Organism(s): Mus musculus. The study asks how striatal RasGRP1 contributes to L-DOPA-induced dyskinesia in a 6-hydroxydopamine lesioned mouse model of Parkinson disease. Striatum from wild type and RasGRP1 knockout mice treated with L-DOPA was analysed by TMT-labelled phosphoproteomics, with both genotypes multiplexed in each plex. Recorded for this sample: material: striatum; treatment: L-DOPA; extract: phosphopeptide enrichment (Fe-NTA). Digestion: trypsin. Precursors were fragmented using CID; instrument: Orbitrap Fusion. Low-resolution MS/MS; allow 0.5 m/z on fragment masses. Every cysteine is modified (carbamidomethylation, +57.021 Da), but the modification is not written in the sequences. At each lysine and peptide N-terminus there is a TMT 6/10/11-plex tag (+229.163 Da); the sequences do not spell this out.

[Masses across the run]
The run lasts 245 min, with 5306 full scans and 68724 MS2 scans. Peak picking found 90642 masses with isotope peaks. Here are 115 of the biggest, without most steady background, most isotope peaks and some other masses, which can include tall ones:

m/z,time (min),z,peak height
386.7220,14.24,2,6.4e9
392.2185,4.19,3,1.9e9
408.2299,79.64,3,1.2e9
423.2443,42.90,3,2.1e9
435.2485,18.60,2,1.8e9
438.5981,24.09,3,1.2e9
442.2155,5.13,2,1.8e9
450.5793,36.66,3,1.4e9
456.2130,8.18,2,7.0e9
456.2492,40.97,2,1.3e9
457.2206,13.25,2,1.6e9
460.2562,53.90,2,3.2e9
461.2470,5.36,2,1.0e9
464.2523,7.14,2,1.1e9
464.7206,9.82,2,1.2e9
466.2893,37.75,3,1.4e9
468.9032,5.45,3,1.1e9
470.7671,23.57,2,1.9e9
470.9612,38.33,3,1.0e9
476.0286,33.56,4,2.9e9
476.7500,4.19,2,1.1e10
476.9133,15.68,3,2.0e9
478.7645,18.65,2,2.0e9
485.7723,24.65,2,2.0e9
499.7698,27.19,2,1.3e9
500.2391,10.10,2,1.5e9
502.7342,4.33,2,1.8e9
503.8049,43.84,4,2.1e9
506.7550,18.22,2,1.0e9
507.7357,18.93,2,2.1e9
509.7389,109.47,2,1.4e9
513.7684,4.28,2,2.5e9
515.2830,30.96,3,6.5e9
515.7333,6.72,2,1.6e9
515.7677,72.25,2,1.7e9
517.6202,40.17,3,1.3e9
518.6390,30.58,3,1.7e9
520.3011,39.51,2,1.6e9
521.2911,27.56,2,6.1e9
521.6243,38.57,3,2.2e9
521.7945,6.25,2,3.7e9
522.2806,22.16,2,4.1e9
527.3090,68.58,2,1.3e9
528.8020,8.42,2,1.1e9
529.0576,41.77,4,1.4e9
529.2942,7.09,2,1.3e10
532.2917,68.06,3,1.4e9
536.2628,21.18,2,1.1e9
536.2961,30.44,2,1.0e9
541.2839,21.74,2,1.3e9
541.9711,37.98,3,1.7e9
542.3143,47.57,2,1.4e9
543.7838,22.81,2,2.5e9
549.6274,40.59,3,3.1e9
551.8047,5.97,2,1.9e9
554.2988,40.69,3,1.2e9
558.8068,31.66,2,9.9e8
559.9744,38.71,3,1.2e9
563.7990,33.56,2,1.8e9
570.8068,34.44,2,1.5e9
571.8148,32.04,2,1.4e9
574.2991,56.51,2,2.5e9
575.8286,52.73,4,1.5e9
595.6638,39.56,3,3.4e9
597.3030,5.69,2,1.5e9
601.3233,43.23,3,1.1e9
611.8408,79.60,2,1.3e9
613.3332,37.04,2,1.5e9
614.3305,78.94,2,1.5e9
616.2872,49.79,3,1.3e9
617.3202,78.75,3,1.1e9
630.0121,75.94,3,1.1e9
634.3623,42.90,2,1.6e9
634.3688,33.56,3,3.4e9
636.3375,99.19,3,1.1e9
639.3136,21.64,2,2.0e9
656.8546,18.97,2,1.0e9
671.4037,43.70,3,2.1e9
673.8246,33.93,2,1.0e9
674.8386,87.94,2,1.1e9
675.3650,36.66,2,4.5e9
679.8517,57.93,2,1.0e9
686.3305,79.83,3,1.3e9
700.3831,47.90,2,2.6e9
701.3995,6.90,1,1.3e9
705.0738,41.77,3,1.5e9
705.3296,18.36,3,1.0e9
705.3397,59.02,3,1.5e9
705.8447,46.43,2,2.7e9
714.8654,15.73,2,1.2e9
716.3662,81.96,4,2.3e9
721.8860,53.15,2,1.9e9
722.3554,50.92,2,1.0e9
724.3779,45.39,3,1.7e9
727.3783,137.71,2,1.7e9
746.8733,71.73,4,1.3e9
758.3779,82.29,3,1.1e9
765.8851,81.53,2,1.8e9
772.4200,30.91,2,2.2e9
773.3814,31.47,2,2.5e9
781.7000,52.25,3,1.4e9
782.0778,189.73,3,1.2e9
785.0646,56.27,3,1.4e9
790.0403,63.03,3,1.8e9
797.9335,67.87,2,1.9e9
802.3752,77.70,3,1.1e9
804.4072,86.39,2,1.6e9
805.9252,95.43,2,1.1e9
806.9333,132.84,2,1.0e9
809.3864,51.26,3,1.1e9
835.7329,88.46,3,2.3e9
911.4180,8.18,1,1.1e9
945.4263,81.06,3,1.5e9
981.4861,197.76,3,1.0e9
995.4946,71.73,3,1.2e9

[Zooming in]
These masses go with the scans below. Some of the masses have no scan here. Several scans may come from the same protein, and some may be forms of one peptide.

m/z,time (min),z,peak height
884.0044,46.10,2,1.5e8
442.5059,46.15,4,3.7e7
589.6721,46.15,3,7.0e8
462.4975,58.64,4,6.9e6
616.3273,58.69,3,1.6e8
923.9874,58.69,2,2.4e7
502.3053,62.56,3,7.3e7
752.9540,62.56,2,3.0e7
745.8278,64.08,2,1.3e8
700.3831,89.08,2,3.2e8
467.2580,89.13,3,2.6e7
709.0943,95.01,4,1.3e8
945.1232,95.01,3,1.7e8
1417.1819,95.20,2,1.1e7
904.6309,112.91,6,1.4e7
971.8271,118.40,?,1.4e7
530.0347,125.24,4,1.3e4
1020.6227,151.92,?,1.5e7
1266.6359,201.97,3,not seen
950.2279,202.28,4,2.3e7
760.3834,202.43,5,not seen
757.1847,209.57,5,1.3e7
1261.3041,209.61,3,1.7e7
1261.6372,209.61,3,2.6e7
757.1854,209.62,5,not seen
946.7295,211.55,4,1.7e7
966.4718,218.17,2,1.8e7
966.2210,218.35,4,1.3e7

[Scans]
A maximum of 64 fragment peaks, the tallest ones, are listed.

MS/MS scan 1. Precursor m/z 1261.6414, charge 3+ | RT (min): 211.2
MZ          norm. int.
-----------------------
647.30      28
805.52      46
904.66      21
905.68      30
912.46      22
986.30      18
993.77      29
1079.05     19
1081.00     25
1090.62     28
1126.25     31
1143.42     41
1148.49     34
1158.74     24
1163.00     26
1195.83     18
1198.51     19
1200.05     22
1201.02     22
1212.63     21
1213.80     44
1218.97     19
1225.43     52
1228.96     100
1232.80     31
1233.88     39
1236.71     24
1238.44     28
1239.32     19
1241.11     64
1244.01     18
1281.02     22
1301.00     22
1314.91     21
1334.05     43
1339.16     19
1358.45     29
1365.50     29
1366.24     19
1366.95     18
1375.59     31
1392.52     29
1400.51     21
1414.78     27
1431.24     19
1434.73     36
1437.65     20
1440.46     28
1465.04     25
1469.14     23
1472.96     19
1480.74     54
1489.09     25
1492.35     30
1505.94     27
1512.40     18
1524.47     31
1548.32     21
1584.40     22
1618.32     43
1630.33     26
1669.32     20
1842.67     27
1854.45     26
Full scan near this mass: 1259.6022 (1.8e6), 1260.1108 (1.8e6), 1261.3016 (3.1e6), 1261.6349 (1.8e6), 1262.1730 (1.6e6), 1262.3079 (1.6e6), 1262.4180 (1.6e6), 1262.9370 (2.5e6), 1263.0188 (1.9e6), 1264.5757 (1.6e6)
Matched peaks: y4 at 647.30 | y6 at 805.52 | y7 at 904.66 | b19-H3PO4(2+) at 1090.62 | b20-H3PO4(2+) at 1126.25 | y9 at 1148.49 | b21(2+) at 1225.43 | prec-H3PO4(3+) at 1228.96 | b24(2+) at 1375.59 | y25(2+) at 1414.78 | b26-H3PO4(2+) at 1440.46 | b26(2+) at 1489.09
What it could be:
* HLSNVSSTGSIDMVDS[+79.9663]PQLATLADEVSASLAK at M+1 35%
Protein: Microtubule-associated protein tau (Mapt, P10637), if the peptide is right

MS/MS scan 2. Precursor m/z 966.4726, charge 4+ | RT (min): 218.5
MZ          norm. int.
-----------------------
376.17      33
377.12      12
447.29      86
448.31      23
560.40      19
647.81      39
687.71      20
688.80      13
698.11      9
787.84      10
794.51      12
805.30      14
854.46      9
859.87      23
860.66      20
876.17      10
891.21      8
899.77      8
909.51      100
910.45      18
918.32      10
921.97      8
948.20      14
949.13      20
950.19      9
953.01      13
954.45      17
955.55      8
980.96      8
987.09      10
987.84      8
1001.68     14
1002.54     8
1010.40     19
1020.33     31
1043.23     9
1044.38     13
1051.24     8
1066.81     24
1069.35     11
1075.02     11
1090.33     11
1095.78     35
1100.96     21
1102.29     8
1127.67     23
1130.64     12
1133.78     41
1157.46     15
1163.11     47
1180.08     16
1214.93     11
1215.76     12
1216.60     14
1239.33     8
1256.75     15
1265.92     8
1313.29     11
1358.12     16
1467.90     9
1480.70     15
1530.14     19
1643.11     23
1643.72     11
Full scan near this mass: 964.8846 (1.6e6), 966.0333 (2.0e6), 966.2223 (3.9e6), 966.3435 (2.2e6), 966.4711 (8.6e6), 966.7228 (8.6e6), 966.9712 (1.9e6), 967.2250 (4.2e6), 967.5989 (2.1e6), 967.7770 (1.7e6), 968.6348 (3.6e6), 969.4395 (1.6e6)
Matched peaks: y1 at 376.17 | y1 M+1 at 377.12 | y2 at 447.29 | y2 M+1 at 448.31 | y3 at 560.40 | y4 at 647.81 | b12(2+) at 794.51 | y6 at 805.30 | b13(2+) at 859.87 | b14(2+) at 909.51 | y16(2+) at 921.97 | b7 at 954.45 | b7 M+1 at 955.55 | b16(2+) or b17-H3PO4(2+) at 1010.40 | b19-H3PO4(2+) or y9-H2O at 1130.64 | b20(2+) at 1214.93 | b21-H3PO4(2+) at 1216.60 | b21-H2O(2+) at 1256.75 | b21(2+) at 1265.92 | b22-H2O(2+) at 1313.29 | b23(2+) at 1358.12
What it could be:
* HLSNVSST[+79.9663]GS[+79.9663]IDMVDSPQLATLADEVSASLAK at M+1 10%
* HLSNVSS[+79.9663]TGS[+79.9663]IDMVDSPQLATLADEVSASLAK at M+1 10%
* HLSNVS[+79.9663]STGS[+79.9663]IDMVDSPQLATLADEVSASLAK at M+1 10%
* HLSNVS[+79.9663]S[+79.9663]TGSIDMVDSPQLATLADEVSASLAK at M+1 10%
Too few site-determining ions to place the modification firmly.
Protein: Microtubule-associated protein tau (Mapt, P10637), if the peptide is right

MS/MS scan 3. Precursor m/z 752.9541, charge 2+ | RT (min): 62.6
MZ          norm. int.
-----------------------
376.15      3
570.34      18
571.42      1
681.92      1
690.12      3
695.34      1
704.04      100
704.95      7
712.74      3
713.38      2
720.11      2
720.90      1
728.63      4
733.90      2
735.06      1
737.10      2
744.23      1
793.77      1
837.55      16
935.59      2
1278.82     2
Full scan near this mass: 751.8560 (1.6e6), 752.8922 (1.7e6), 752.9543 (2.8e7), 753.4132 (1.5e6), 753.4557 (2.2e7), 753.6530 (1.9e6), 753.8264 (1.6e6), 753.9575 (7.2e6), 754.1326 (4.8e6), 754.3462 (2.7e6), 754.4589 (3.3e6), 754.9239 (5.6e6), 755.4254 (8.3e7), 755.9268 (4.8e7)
Matched peaks: y3 at 570.34 | y3 M+1 at 571.42 | prec-H3PO4(2+) at 704.04 | b6-H3PO4 at 837.55 | b6 at 935.59
What it could be:
* VAVVRT[+79.9663]PPK 85%
Protein: Microtubule-associated protein tau (Mapt, P10637)

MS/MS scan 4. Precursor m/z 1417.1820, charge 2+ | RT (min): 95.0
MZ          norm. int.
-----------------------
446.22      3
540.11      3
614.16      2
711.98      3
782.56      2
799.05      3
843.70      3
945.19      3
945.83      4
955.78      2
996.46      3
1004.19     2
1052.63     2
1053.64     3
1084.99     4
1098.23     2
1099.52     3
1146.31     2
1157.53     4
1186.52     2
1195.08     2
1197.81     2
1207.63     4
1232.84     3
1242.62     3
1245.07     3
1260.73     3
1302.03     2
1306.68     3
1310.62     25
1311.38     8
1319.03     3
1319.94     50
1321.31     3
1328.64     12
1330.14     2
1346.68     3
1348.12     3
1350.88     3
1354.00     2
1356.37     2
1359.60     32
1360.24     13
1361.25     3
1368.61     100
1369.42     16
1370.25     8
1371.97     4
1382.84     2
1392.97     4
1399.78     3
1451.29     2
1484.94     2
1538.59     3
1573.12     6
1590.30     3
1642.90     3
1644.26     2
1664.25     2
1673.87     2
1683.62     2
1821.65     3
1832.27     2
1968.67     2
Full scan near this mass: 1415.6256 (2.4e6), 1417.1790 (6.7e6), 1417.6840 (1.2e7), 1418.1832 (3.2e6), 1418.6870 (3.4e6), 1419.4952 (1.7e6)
Matched peaks: b2 at 446.22 | y4 at 540.11 | y6-H3PO4 at 614.16 | y6 at 711.98 | y7 at 799.05 | y10-H3PO4 at 996.46 | prec-H3PO4(2+) at 1368.61 | y13-H3PO4 at 1683.62
What it could be:
* TDHGAEIVYKS[+79.9663]PVVSGDTS[+79.9663]PR 75%
* TDHGAEIVYKS[+79.9663]PVVSGDT[+79.9663]SPR 15%
Too few site-determining ions to place the modification firmly.
Protein: Microtubule-associated protein tau (Mapt, P10637)

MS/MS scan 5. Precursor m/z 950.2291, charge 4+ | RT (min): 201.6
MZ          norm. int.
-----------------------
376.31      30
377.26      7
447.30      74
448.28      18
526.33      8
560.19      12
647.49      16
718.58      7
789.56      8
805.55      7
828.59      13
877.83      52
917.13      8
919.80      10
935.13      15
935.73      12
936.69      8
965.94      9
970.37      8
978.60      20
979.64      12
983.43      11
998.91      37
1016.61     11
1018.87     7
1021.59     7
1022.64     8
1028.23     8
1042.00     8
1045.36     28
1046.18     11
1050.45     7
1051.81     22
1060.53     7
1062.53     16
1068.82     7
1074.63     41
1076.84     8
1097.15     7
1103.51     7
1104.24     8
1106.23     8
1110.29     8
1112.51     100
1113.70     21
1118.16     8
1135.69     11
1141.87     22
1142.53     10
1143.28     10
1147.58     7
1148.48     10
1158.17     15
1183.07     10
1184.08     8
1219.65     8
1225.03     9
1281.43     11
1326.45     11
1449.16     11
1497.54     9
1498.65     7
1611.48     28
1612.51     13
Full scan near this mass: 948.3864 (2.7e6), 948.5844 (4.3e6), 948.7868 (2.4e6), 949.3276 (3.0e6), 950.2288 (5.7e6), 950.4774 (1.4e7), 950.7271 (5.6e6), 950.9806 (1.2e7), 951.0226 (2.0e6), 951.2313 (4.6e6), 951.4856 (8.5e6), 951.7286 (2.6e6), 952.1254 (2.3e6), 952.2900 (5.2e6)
Matched peaks: y1 at 376.31 | y1 M+1 at 377.26 | y2 at 447.30 | y2 M+1 at 448.28 | y3 at 560.19 | y4 at 647.49 | y5 at 718.58 | y6 at 805.55 | b14-H3PO4(2+) at 828.59 | b14(2+) at 877.83 | b15(2+) at 935.13 | y17(2+) at 965.94 | b16(2+) at 978.60 | y8-NH3 at 1016.61 | b18-H3PO4(2+) at 1042.00 | b9 at 1112.51 | b9 M+1 at 1113.70 | b19(2+) at 1147.58 | y9 at 1148.48 | b20(2+) at 1183.07 | y10 at 1219.65 | b21-NH3(2+) or b21-H2O(2+) at 1225.03 | b26(2+) at 1497.54
What it could be:
* HLSNVSSTGS[+79.9663]IDM[+15.9949]VDSPQLATLADEVSASLAK 25%
* HLSNVSSTGSIDM[+15.9949]VDS[+79.9663]PQLATLADEVSASLAK 20%
* HLSNVS[+79.9663]STGSIDM[+15.9949]VDSPQLATLADEVSASLAK 10%
* HLSNVSS[+79.9663]TGSIDM[+15.9949]VDSPQLATLADEVSASLAK 10%
Too few site-determining ions to place the modification firmly.
Protein: Microtubule-associated protein tau (Mapt, P10637), if the peptide is right

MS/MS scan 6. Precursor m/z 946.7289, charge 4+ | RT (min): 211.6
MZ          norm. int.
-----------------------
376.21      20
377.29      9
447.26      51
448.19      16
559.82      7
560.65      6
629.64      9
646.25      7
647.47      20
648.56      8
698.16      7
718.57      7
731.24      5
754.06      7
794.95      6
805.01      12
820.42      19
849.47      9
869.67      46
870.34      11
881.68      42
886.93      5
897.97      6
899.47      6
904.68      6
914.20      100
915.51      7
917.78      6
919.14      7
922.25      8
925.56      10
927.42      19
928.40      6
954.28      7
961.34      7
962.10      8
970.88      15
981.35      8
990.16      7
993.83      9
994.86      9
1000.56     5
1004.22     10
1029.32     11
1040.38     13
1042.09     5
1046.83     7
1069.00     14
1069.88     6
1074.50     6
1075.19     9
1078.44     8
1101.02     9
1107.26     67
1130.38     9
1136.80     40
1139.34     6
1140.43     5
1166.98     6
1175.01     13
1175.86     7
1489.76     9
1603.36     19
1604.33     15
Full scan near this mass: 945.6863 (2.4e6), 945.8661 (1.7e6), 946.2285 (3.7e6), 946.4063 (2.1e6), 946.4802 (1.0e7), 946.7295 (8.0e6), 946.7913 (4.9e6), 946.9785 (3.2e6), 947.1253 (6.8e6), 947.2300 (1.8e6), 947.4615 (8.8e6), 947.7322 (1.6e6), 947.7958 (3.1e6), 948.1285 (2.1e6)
Matched peaks: y1 at 376.21 | y2 at 447.26 | y2 M+1 at 448.19 | y4 at 647.47 | y4 M+1 at 648.56 | y5 at 718.57 | b6-H2O at 849.47 | b15(2+) at 886.93 | y7 at 904.68 | y16(2+) at 922.25 | b7 at 954.28 | b16-H2O(2+) at 961.34 | b16(2+) at 970.88 | b20(2+) at 1175.01
What it could be:
* HLSNVSSTGSIDMVDS[+79.9663]PQLATLADEVSASLAK at M+2 30%
* HLSNVSSTGS[+79.9663]IDMVDSPQLATLADEVSASLAK at M+2 20%
* HLSNVSS[+79.9663]TGSIDMVDSPQLATLADEVSASLAK at M+2 10%
* HLSNVSST[+79.9663]GSIDMVDSPQLATLADEVSASLAK at M+2 10%
Too few site-determining ions to place the modification firmly.
Protein: Microtubule-associated protein tau (Mapt, P10637), if the peptide is right

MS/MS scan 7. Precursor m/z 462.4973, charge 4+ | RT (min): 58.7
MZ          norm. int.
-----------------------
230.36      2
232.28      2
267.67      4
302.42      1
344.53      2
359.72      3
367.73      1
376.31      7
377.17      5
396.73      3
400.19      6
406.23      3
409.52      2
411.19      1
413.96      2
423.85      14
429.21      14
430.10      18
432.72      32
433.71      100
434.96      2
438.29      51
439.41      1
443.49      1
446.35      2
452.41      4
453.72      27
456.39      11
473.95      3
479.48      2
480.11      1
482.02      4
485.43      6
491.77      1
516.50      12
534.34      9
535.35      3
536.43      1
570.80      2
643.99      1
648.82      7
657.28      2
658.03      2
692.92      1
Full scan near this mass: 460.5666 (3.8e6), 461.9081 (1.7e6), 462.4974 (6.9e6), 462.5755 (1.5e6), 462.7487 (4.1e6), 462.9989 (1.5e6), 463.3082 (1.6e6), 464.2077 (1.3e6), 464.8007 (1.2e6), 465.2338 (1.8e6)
Matched peaks: y2(2+) at 232.28 | y3(2+) at 267.67 | y5(2+) at 359.72 | y1 at 376.31 | b4-H3PO4(2+) at 432.72 | prec-H3PO4(4+) at 438.29 | y2-NH3 at 446.35 | b4(2+) at 482.02 | b5-H3PO4(2+) at 516.50 | y3 at 534.34 | y3 M+1 at 535.35
What it could be:
* T[+79.9663]PPKS[+79.9663]PSASK 90%
* T[+79.9663]PPKSPS[+79.9663]ASK 5%
Too few site-determining ions to place the modification firmly.
Protein: Microtubule-associated protein tau (Mapt, P10637)

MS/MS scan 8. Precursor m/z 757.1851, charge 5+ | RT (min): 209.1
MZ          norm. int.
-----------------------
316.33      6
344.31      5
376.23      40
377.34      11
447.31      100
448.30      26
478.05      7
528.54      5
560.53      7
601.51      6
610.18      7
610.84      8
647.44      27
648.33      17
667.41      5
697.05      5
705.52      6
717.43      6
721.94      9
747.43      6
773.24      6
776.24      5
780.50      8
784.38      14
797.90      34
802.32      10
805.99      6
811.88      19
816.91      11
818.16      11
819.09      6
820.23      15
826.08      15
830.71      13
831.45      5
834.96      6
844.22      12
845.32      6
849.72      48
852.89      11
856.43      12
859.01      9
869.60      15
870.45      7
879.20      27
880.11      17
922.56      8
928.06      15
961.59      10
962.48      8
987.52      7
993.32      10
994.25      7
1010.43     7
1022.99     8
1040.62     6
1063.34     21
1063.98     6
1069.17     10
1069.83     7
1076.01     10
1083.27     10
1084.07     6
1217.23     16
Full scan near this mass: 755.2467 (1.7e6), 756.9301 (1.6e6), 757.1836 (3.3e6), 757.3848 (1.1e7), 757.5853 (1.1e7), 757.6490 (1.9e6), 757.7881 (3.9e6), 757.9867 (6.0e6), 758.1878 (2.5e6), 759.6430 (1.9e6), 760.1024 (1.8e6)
Matched peaks: y1 at 376.23 | y1 M+1 at 377.34 | y2 at 447.31 | y2 M+1 at 448.30 | y3 at 560.53 | y4 at 647.44 | b11(2+) at 697.05 | b12-H3PO4(2+) at 705.52 | y12(2+) at 717.43 | b5 at 780.50 | b13(2+) or b14-H3PO4(2+) at 820.23 | b14(2+) at 869.60 | b16-H2O(2+) at 961.59 | y18(2+) at 1022.99 | b18(2+) at 1083.27
What it could be:
* HLSNVSSTGS[+79.9663]IDMVDSPQLATLADEVSASLAK 35%
* HLSNVSS[+79.9663]TGSIDMVDSPQLATLADEVSASLAK 10%
* HLSNVSSTGSIDMVDS[+79.9663]PQLATLADEVSASLAK 10%
* HLSNVSST[+79.9663]GSIDMVDSPQLATLADEVSASLAK 10%
Too few site-determining ions to place the modification firmly.
Protein: Microtubule-associated protein tau (Mapt, P10637), if the peptide is right

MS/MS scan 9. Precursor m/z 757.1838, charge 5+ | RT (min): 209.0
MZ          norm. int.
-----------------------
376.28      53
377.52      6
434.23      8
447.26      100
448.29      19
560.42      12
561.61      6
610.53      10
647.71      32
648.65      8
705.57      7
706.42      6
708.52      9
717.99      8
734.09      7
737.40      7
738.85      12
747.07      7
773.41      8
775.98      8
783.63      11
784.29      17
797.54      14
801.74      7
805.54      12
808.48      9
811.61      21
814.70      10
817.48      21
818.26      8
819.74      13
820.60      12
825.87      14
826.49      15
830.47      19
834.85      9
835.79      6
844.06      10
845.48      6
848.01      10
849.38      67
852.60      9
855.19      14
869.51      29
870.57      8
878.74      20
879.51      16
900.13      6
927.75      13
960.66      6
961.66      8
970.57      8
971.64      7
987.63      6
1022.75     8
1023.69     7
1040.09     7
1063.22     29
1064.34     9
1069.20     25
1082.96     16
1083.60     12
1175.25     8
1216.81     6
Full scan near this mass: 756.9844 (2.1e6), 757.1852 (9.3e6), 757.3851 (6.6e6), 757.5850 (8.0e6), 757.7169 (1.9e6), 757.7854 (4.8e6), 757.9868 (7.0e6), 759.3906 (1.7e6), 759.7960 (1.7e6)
Matched peaks: y1 at 376.28 | b6(2+) at 434.23 | y2 at 447.26 | y2 M+1 at 448.29 | y3 at 560.42 | y10(2+) at 610.53 | b12-H3PO4(2+) at 705.57 | y6 at 805.54 | b14(2+) at 869.51 | b18(2+) at 1082.96 | b20(2+) at 1175.25
What it could be:
* HLSNVSSTGS[+79.9663]IDMVDSPQLATLADEVSASLAK 40%
* HLSNVSST[+79.9663]GSIDMVDSPQLATLADEVSASLAK 15%
* HLSNVSS[+79.9663]TGSIDMVDSPQLATLADEVSASLAK 15%
* HLSNVSSTGSIDMVDS[+79.9663]PQLATLADEVSASLAK 5%
Too few site-determining ions to place the modification firmly.
Protein: Microtubule-associated protein tau (Mapt, P10637), if the peptide is right

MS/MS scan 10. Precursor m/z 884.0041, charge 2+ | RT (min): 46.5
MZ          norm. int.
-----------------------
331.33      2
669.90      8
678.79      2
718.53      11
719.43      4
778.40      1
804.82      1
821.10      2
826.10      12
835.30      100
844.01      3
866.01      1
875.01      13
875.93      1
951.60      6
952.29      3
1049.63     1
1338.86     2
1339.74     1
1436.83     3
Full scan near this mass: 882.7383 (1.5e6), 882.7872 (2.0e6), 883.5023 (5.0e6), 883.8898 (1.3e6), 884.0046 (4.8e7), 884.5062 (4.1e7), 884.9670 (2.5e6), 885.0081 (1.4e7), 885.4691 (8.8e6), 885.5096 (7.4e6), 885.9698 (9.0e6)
Matched peaks: b1 at 331.33 | y9-H3PO4(2+) at 669.90 | y5 at 718.53 | y5 M+1 at 719.43 | prec-H3PO4(2+) at 835.30 | prec-H2O(2+) at 875.01 | b5-H3PO4 at 951.60 | b5 at 1049.63 | y9-H3PO4 at 1338.86 | y9 at 1436.83
What it could be:
* TPPKS[+79.9663]PSASK 90%
Protein: Microtubule-associated protein tau (Mapt, P10637)

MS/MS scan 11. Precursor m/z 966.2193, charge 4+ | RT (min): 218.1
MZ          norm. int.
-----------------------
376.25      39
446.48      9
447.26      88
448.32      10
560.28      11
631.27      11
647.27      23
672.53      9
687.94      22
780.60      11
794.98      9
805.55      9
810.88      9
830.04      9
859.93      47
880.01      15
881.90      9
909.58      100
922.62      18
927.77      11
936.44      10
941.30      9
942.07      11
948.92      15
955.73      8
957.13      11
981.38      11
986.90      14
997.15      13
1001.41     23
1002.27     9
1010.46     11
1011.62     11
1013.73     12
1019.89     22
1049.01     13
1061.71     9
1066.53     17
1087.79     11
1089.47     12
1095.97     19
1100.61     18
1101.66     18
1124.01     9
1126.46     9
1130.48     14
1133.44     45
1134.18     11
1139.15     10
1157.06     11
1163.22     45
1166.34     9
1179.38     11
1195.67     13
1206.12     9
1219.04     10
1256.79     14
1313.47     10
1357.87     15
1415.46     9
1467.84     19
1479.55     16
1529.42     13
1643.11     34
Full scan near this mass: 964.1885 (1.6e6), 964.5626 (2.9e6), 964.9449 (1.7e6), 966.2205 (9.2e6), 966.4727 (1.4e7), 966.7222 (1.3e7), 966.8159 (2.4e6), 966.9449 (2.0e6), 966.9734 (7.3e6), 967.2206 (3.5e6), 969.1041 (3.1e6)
Matched peaks: y1 at 376.25 | y2 at 447.26 | y2 M+1 at 448.32 | y3 at 560.28 | b10-H3PO4(2+) at 631.27 | y4 at 647.27 | b11-H3PO4(2+) at 687.94 | b5 at 780.60 | y6 at 805.55 | b13-H3PO4(2+) at 810.88 | b13(2+) at 859.93 | b14(2+) at 909.58 | b7-H3PO4 at 936.44 | prec-H3PO4(4+) at 942.07 | b16-H2O(2+) at 1001.41 | b19-H3PO4(2+) or y9-H2O at 1130.48 | b20-H3PO4(2+) at 1166.34 | b19(2+) at 1179.38 | y21(2+) at 1195.67 | b20-H2O(2+) at 1206.12 | b23(2+) at 1357.87 | b24(2+) at 1415.46 | b25(2+) at 1479.55 | b26(2+) at 1529.42
What it could be:
* HLSNVSS[+79.9663]TGS[+79.9663]IDMVDSPQLATLADEVSASLAK 20%
* HLSNVS[+79.9663]STGS[+79.9663]IDMVDSPQLATLADEVSASLAK 20%
* HLSNVS[+79.9663]ST[+79.9663]GSIDMVDSPQLATLADEVSASLAK 15%
* HLSNVSS[+79.9663]T[+79.9663]GSIDMVDSPQLATLADEVSASLAK 15%
Too few site-determining ions to place the modification firmly.
Protein: Microtubule-associated protein tau (Mapt, P10637), if the peptide is right

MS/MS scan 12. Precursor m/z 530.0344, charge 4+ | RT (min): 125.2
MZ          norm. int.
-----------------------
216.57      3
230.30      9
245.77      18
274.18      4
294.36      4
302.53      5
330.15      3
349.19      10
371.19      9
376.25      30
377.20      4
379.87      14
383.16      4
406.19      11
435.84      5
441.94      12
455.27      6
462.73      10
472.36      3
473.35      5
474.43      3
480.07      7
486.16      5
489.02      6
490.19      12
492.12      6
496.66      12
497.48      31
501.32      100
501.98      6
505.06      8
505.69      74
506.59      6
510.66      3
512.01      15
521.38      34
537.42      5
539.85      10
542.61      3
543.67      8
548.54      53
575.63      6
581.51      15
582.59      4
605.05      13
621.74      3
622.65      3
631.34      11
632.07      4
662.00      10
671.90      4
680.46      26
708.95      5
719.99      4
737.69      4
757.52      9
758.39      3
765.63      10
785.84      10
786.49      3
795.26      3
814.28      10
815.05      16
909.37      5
Matched peaks: y2(2+) at 245.77 | y1 at 376.25 | y1 M+1 at 377.20 | y6(2+) at 379.87 | y11(3+) at 441.94 | y2 at 490.19 | y8(2+) at 497.48 | prec-H3PO4(4+) at 505.69 | y9(2+) at 548.54 | y10(2+) at 605.05 | y11(2+) at 662.00 | b10(2+) or b4 at 680.46 | b12(2+) at 757.52 | b14-H3PO4(2+) at 765.63 | b13(2+) at 785.84 | b5 at 795.26 | b14(2+) at 814.28 | b6 at 909.37
What it could be:
* IGS[+79.9663]LDNITHVPGGGNK 99%
Protein: Microtubule-associated protein tau (Mapt, P10637)

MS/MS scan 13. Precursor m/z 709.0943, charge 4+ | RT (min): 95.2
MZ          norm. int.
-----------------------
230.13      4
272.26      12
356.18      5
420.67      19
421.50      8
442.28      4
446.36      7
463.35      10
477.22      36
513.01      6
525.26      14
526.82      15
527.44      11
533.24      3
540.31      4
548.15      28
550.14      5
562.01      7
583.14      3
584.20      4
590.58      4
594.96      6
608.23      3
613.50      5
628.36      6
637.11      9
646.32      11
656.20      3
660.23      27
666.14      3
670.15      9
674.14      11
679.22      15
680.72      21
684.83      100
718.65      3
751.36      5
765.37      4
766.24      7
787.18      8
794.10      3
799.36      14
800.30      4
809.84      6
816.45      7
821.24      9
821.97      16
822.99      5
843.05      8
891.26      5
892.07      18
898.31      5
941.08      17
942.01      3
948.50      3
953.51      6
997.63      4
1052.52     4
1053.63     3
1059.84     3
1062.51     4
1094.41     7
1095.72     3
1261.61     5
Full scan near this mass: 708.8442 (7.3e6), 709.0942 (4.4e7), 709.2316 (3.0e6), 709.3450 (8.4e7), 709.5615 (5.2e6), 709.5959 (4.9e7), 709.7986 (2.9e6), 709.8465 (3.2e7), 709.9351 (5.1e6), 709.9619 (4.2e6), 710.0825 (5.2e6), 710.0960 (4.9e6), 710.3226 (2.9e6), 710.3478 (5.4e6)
Matched peaks: y2 at 272.26 | b6(2+) at 420.67 | y4-H3PO4 at 442.28 | b2 at 446.36 | b7(2+) at 477.22 | b10(3+) at 525.26 | b8(2+) at 526.82 | y4 at 540.31 | y10(2+) or b11-H3PO4(3+) at 548.15 | y5-H2O at 637.11 | b13(3+) at 646.32 | b14(3+) at 679.22 | prec-H3PO4(4+) at 684.83 | b10(2+) at 787.18 | y7 at 799.36 | y12(2+) at 809.84 | y8 at 898.31 | y14(2+) at 941.08 | y15-H3PO4(2+) at 948.50 | b7 at 953.51 | b8 at 1052.52 | y10 at 1094.41 | y11 at 1261.61
What it could be:
* TDHGAEIVYKS[+79.9663]PVVSGDTS[+79.9663]PR 85%
* TDHGAEIVYKS[+79.9663]PVVSGDT[+79.9663]SPR 5%
Too few site-determining ions to place the modification firmly.
Protein: Microtubule-associated protein tau (Mapt, P10637)

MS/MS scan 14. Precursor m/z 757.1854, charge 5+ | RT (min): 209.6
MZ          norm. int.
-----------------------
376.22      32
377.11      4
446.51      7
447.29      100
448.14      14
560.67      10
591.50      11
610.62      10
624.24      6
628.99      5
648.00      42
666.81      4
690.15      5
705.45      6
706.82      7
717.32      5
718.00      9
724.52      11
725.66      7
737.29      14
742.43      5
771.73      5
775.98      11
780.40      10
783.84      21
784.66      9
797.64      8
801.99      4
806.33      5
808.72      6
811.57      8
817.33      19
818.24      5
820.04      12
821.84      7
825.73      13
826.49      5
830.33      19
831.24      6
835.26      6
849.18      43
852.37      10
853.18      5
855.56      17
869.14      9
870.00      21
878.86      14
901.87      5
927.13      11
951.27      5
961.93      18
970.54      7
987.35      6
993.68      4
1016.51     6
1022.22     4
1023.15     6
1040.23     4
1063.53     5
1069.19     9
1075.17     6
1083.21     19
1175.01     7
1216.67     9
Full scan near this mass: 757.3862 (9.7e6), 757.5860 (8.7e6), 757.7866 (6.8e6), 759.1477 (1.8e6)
Matched peaks: y1 at 376.22 | y1 M+1 at 377.11 | y2 at 447.29 | y2 M+1 at 448.14 | b10-H3PO4(2+) at 591.50 | b11-H3PO4(2+) at 648.00 | y11(2+) at 666.81 | b12-H3PO4(2+) at 705.45 | y12(2+) at 717.32 | b5 at 780.40 | b13(2+) at 820.04 | b15(2+) at 927.13 | y8-NH3 at 1016.51 | y18(2+) at 1023.15 | b18(2+) at 1083.21 | b20(2+) at 1175.01 | b21-H2O(2+) at 1216.67
What it could be:
* HLSNVSSTGS[+79.9663]IDMVDSPQLATLADEVSASLAK 40%
* HLSNVSS[+79.9663]TGSIDMVDSPQLATLADEVSASLAK 20%
* HLSNVS[+79.9663]STGSIDMVDSPQLATLADEVSASLAK 15%
* HLSNVSST[+79.9663]GSIDMVDSPQLATLADEVSASLAK 15%
Too few site-determining ions to place the modification firmly.
Protein: Microtubule-associated protein tau (Mapt, P10637)

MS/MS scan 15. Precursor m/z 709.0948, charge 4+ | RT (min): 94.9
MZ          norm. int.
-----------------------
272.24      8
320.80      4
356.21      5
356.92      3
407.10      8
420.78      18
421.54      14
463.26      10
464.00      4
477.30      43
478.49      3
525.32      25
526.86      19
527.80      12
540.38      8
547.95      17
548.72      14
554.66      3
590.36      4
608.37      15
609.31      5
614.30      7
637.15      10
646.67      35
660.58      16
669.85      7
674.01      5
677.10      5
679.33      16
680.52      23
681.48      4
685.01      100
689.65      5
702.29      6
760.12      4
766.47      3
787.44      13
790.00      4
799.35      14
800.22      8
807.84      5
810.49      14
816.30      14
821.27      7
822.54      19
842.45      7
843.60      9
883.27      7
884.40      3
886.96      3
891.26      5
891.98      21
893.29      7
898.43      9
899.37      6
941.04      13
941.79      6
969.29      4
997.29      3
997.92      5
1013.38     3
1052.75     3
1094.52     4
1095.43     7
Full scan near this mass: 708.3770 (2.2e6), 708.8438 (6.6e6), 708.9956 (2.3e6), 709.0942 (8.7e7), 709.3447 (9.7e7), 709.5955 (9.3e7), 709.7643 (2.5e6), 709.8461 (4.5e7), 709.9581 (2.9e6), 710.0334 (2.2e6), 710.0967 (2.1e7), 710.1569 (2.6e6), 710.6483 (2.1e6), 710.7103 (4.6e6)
The same precursor as scan 13 and at about the same time. The peaks in common include scan 13's b10(2+), b10(3+), b14(3+), y2, y7, y8, y10 and y14(2+).
Matched peaks: y2 at 272.24 | b4(2+) at 320.80 | b6(2+) at 420.78 | b7(2+) at 477.30 | b10(3+) at 525.32 | b8(2+) at 526.86 | y4 or y12(3+) at 540.38 | y10(2+) at 547.95 | b9(2+) at 608.37 | y6-H3PO4 at 614.30 | y5-H2O at 637.15 | b14(3+) at 679.33 | prec-H3PO4(4+) at 685.01 | b10(2+) at 787.44 | y7 at 799.35 | y7 M+1 at 800.22 | y13-H3PO4(2+) at 842.45 | y8 at 898.43 | y14(2+) at 941.04 | b14-H3PO4(2+) at 969.29 | y10 at 1094.52
What it could be:
* TDHGAEIVYKS[+79.9663]PVVSGDTS[+79.9663]PR 85%
* TDHGAEIVYKS[+79.9663]PVVSGDT[+79.9663]SPR 10%
Too few site-determining ions to place the modification firmly.
Protein: Microtubule-associated protein tau (Mapt, P10637)

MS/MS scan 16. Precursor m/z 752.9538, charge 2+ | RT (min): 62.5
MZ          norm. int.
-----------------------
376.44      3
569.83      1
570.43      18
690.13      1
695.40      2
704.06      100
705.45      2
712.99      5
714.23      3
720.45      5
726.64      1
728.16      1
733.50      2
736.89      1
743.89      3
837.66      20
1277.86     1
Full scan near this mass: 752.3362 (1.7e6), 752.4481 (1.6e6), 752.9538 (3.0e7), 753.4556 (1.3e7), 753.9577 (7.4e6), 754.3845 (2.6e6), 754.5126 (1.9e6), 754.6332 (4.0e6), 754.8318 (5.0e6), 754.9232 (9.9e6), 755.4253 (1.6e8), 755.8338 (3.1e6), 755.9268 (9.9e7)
Matched peaks: y3 at 570.43 | prec-H3PO4(2+) at 704.06 | prec-H2O(2+) at 743.89 | b6-H3PO4 at 837.66
What it could be:
* VAVVRT[+79.9663]PPK 90%
Protein: Microtubule-associated protein tau (Mapt, P10637)

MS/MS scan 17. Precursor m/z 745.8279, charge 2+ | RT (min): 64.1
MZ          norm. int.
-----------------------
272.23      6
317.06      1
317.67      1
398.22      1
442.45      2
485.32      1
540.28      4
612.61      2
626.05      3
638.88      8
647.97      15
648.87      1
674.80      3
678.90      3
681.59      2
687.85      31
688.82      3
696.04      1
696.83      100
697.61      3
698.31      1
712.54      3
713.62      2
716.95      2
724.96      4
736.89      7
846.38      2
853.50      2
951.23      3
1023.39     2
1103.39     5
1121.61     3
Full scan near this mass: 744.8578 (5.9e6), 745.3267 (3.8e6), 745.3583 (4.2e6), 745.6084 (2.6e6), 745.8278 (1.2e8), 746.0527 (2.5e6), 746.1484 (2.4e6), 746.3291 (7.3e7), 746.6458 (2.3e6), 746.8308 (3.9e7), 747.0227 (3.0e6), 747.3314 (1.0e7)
Matched peaks: y2 at 272.23 | y4-H3PO4 at 442.45 | y4 at 540.28 | b5-H3PO4 at 681.59 | prec-H3PO4(2+) at 696.83 | y6 at 712.54 | prec-H2O(2+) at 736.89 | b7-H3PO4 at 853.50 | b9-H3PO4 at 1121.61
What it could be:
* SPVVS[+79.9663]GDTS[+79.9663]PR 80%
* S[+79.9663]PVVSGDTS[+79.9663]PR 10%
* SPVVS[+79.9663]GDT[+79.9663]SPR 5%
Too few site-determining ions to place the modification firmly.
Protein: Microtubule-associated protein tau (Mapt, P10637)

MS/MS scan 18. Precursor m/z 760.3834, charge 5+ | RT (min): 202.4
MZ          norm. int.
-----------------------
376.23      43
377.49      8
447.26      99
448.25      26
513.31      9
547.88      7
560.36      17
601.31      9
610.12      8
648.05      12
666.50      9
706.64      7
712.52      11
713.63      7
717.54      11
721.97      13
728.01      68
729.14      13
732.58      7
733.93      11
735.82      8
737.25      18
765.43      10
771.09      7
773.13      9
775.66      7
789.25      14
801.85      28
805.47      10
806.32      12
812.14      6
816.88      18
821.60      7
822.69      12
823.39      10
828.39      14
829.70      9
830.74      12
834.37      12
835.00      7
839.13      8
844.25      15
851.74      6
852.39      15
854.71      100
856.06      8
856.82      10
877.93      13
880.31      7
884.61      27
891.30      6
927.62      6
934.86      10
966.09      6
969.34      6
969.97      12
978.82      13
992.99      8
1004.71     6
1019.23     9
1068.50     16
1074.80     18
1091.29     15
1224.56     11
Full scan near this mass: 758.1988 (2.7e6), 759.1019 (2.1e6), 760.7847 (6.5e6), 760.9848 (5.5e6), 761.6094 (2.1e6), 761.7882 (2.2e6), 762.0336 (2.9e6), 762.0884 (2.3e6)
Matched peaks: y1 at 376.23 | y2 at 447.26 | y2 M+1 at 448.25 | b9-H3PO4(2+) at 547.88 | y3 at 560.36 | b11-H3PO4(2+) at 648.05 | y12(2+) at 717.54 | y6 at 805.47 | b15(2+) at 934.86 | b16-H2O(2+) at 969.34 | b16(2+) at 978.82 | b18(2+) at 1091.29 | b21-H2O(2+) at 1224.56
What it could be:
* HLSNVSS[+79.9663]TGSIDM[+15.9949]VDSPQLATLADEVSASLAK 25%
* HLSNVS[+79.9663]STGSIDM[+15.9949]VDSPQLATLADEVSASLAK 20%
* HLS[+79.9663]NVSSTGSIDM[+15.9949]VDSPQLATLADEVSASLAK 15%
* HLSNVSST[+79.9663]GSIDM[+15.9949]VDSPQLATLADEVSASLAK 15%
Too few site-determining ions to place the modification firmly.
Protein: Microtubule-associated protein tau (Mapt, P10637), if the peptide is right

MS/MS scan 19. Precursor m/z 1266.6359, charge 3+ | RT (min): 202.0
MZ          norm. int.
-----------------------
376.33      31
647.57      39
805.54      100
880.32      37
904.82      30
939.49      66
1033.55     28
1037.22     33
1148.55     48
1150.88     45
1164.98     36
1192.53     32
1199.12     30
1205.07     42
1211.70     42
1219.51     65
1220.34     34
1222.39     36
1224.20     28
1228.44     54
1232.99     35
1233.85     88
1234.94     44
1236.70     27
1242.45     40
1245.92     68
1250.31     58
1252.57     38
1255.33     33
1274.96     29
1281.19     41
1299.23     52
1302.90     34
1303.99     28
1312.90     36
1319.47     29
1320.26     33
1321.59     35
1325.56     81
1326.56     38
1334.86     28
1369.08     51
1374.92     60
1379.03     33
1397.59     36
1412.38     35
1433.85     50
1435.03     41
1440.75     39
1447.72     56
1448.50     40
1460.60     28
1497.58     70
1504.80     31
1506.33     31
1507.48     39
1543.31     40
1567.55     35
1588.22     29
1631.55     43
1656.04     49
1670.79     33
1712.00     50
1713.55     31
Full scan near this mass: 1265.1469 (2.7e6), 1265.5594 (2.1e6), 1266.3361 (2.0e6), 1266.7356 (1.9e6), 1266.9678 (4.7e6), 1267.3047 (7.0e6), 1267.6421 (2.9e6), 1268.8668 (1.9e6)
Matched peaks: y1 at 376.33 | y4 at 647.57 | y6 at 805.54 | y8 at 1033.55 | y9 at 1148.55 | y10 at 1219.51 | y10 M+1 at 1220.34 | b23(2+) at 1325.56 | y12 at 1433.85 | y12 M+1 at 1435.03 | b25(2+) at 1447.72 | y27-H3PO4(2+) at 1460.60 | b26(2+) at 1497.58 | y13 at 1504.80 | b31(2+) at 1712.00
What it could be:
* HLSNVSSTGSIDM[+15.9949]VDS[+79.9663]PQLATLADEVSASLAK 55%
* HLSNVS[+79.9663]STGSIDM[+15.9949]VDSPQLATLADEVSASLAK 10%
* HLSNVSS[+79.9663]TGSIDM[+15.9949]VDSPQLATLADEVSASLAK 5%
* HLSNVSSTGS[+79.9663]IDM[+15.9949]VDSPQLATLADEVSASLAK 5%
Too few site-determining ions to place the modification firmly.
Protein: Microtubule-associated protein tau (Mapt, P10637), if the peptide is right

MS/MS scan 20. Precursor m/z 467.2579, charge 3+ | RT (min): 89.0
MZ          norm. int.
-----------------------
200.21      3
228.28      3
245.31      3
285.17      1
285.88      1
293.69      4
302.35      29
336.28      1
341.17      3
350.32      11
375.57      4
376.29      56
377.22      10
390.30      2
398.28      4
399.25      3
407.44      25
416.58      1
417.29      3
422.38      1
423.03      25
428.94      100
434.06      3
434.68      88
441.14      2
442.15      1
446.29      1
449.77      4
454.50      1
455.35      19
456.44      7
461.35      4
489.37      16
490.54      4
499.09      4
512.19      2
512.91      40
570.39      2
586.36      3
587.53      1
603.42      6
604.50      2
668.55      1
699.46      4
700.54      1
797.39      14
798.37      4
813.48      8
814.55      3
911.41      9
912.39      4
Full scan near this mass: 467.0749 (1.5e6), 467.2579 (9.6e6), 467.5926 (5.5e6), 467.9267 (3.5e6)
Matched peaks: y2(2+) at 245.31 | y3(2+) at 302.35 | b5-H3PO4(2+) at 350.32 | y1 at 376.29 | y1 M+1 at 377.22 | b6-H3PO4(2+) at 407.44 | y5(2+) at 417.29 | prec-H3PO4(3+) at 434.68 | y2 at 489.37 | y2 M+1 at 490.54 | b7(2+) at 512.91 | b4-H3PO4 at 570.39 | y3-NH3 at 586.36 | y3-NH3 M+1 at 587.53 | y3 at 603.42 | y3 M+1 at 604.50 | b5-H3PO4 at 699.46 | b5-H3PO4 M+1 at 700.54 | b5 at 797.39 | b5 M+1 at 798.37 | b6-H3PO4 at 813.48 | b6-H3PO4 M+1 at 814.55 | b6 at 911.41 | b6 M+1 at 912.39
What it could be:
* IGS[+79.9663]TENLK 95%
* IGST[+79.9663]ENLK 5%
Too few site-determining ions to place the modification firmly.
Protein: Microtubule-associated protein tau (Mapt, P10637)

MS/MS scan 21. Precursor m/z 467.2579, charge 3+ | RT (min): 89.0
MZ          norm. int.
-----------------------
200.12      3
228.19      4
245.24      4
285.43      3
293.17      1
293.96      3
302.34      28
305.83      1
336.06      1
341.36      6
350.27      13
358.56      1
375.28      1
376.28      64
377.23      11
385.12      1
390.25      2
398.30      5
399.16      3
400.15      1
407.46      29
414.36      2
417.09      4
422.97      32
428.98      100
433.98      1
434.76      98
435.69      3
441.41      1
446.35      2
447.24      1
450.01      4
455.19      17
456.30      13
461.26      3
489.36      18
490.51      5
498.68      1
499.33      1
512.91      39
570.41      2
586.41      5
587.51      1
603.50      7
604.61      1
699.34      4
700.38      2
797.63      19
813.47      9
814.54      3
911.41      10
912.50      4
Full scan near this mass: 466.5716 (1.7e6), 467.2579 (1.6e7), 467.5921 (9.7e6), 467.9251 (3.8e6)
The same precursor as scan 20 and at about the same time. Shared peaks include scan 20's b6, b7(2+), y1, y2, y2(2+), y3 and y3(2+).
Matched peaks: y2(2+) at 245.24 | y3(2+) at 302.34 | b5-H3PO4(2+) at 350.27 | y1 at 376.28 | y1 M+1 at 377.23 | b6-H3PO4(2+) at 407.46 | prec-H3PO4(3+) at 434.76 | prec-H2O(3+) at 461.26 | y2 at 489.36 | y2 M+1 at 490.51 | b7(2+) at 512.91 | b4-H3PO4 at 570.41 | y3-NH3 at 586.41 | y3-NH3 M+1 at 587.51 | y3 at 603.50 | y3 M+1 at 604.61 | b5-H3PO4 at 699.34 | b5-H3PO4 M+1 at 700.38 | b6-H3PO4 at 813.47 | b6-H3PO4 M+1 at 814.54 | b6 at 911.41 | b6 M+1 at 912.50
What it could be:
* IGS[+79.9663]TENLK 90%
* IGST[+79.9663]ENLK 10%
Too few site-determining ions to place the modification firmly.
Protein: Microtubule-associated protein tau (Mapt, P10637)

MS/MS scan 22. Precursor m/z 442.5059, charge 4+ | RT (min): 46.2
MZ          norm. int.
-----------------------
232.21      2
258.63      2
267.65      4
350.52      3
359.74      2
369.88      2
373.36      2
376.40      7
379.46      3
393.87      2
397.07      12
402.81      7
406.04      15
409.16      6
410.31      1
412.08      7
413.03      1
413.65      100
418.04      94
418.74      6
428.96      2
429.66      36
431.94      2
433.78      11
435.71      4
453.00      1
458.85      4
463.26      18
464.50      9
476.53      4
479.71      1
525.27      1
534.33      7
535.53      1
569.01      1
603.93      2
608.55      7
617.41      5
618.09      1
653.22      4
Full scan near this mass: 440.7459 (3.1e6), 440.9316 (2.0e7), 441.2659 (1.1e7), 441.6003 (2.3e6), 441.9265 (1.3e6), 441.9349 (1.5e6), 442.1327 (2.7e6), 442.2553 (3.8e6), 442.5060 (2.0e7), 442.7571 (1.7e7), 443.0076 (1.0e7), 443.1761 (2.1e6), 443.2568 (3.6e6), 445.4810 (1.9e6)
Against scan 7, this peptide measures about 79.97 Da lighter. The peaks in common include that scan's y1, y3 and y5(2+).
Matched peaks: y5(2+) at 359.74 | y1 at 376.40 | prec-H3PO4(4+) at 418.04 | y2 at 463.26 | b5-H3PO4(2+) at 476.53 | y3 at 534.33 | b7(2+) at 617.41
What it could be:
* T[+79.9663]PPKSPSASK 50%
* TPPKS[+79.9663]PSASK 45%
Too few site-determining ions to place the modification firmly.
Protein: Microtubule-associated protein tau (Mapt, P10637)

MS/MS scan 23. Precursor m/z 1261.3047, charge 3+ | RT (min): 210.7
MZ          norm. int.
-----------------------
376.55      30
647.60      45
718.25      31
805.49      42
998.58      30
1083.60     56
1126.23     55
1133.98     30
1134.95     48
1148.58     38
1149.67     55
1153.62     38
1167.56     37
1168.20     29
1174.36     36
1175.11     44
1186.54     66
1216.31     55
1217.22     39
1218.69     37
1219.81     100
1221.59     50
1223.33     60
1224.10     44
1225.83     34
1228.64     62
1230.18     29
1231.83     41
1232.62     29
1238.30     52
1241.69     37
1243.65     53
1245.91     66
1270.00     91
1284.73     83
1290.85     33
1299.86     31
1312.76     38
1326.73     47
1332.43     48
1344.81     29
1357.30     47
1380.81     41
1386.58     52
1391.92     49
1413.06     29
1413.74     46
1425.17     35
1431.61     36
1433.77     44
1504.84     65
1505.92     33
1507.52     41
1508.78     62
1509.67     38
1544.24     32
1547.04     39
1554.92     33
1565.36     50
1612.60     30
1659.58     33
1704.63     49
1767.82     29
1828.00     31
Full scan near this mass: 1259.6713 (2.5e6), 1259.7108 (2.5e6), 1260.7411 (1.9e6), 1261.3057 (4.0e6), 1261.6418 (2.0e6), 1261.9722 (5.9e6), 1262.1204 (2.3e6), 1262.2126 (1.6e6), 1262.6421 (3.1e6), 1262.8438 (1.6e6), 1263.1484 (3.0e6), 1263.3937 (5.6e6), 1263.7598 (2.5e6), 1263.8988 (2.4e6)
Matched peaks: y1 at 376.55 | y4 at 647.60 | y5 at 718.25 | y6 at 805.49 | b20-H3PO4(2+) at 1126.23 | y9 at 1148.58 | b20(2+) at 1175.11 | y10 at 1219.81 | b21(2+) at 1225.83 | prec-H3PO4(3+) at 1228.64 | b11 at 1312.76 | y12 at 1433.77 | y13 at 1504.84 | y13 M+1 at 1505.92
What it could be:
* HLSNVSSTGSIDMVDS[+79.9663]PQLATLADEVSASLAK 60%
* HLS[+79.9663]NVSSTGSIDMVDSPQLATLADEVSASLAK 5%
* HLSNVSSTGS[+79.9663]IDMVDSPQLATLADEVSASLAK 5%
* HLSNVS[+79.9663]STGSIDMVDSPQLATLADEVSASLAK 5%
Too few site-determining ions to place the modification firmly.
Protein: Microtubule-associated protein tau (Mapt, P10637), if the peptide is right

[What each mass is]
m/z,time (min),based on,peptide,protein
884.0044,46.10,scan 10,TPPKS[+79.9663]PSASK,Mapt
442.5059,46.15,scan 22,T[+79.9663]PPKSPSASK (site uncertain),Mapt
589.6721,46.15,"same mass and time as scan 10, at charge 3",TPPKS[+79.9663]PSASK,Mapt
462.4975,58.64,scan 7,T[+79.9663]PPKS[+79.9663]PSASK (site uncertain),Mapt
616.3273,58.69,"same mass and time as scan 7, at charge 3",T[+79.9663]PPKS[+79.9663]PSASK (site uncertain),Mapt
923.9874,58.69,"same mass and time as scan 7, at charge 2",T[+79.9663]PPKS[+79.9663]PSASK (site uncertain),Mapt
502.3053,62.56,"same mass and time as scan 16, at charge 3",VAVVRT[+79.9663]PPK,Mapt
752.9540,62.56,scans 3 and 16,VAVVRT[+79.9663]PPK,Mapt
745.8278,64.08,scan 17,SPVVS[+79.9663]GDTS[+79.9663]PR (site uncertain),Mapt
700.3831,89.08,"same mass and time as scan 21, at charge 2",IGS[+79.9663]TENLK (site uncertain),Mapt
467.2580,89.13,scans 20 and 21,IGS[+79.9663]TENLK (site uncertain),Mapt
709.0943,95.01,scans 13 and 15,TDHGAEIVYKS[+79.9663]PVVSGDTS[+79.9663]PR (site uncertain),Mapt
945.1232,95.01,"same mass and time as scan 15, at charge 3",TDHGAEIVYKS[+79.9663]PVVSGDTS[+79.9663]PR (site uncertain),Mapt
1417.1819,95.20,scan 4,TDHGAEIVYKS[+79.9663]PVVSGDTS[+79.9663]PR (site uncertain),Mapt
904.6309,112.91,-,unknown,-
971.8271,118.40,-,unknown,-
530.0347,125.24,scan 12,IGS[+79.9663]LDNITHVPGGGNK,Mapt
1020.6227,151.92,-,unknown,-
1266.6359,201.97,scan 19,HLSNVSSTGSIDM[+15.9949]VDS[+79.9663]PQLATLADEVSASLAK (uncertain),"Mapt, if the peptide is right"
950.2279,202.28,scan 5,HLSNVSSTGS[+79.9663]IDM[+15.9949]VDSPQLATLADEVSASLAK (only a guess),"Mapt, if the peptide is right"
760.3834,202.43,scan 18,HLSNVSS[+79.9663]TGSIDM[+15.9949]VDSPQLATLADEVSASLAK (only a guess),"Mapt, if the peptide is right"
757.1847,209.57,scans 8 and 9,HLSNVSSTGS[+79.9663]IDMVDSPQLATLADEVSASLAK (only a guess),"Mapt, if the peptide is right"
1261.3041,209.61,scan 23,HLSNVSSTGSIDMVDS[+79.9663]PQLATLADEVSASLAK (uncertain),"Mapt, if the peptide is right"
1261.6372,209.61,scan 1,HLSNVSSTGSIDMVDS[+79.9663]PQLATLADEVSASLAK at M+1 (only a guess),"Mapt, if the peptide is right"
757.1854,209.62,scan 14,HLSNVSSTGS[+79.9663]IDMVDSPQLATLADEVSASLAK (site uncertain),Mapt
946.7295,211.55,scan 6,HLSNVSSTGSIDMVDS[+79.9663]PQLATLADEVSASLAK at M+2 (only a guess),"Mapt, if the peptide is right"
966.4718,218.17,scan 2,HLSNVSST[+79.9663]GS[+79.9663]IDMVDSPQLATLADEVSASLAK at M+1 (only a guess),"Mapt, if the peptide is right"
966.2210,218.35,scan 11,HLSNVSS[+79.9663]TGS[+79.9663]IDMVDSPQLATLADEVSASLAK (only a guess),"Mapt, if the peptide is right"

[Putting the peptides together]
- Scans 3, 4, 7, 10, 12, 13, 14, 15, 16, 17, 20, 21 and 22: 7 peptides of Microtubule-associated protein tau (Mapt, P10637). These scans cover residues 518-532, 552-559, 646-661 and 678-730 of its 733 residues. Scans 1, 2, 5, 6, 8, 9, 11, 18, 19 and 23 may belong here too.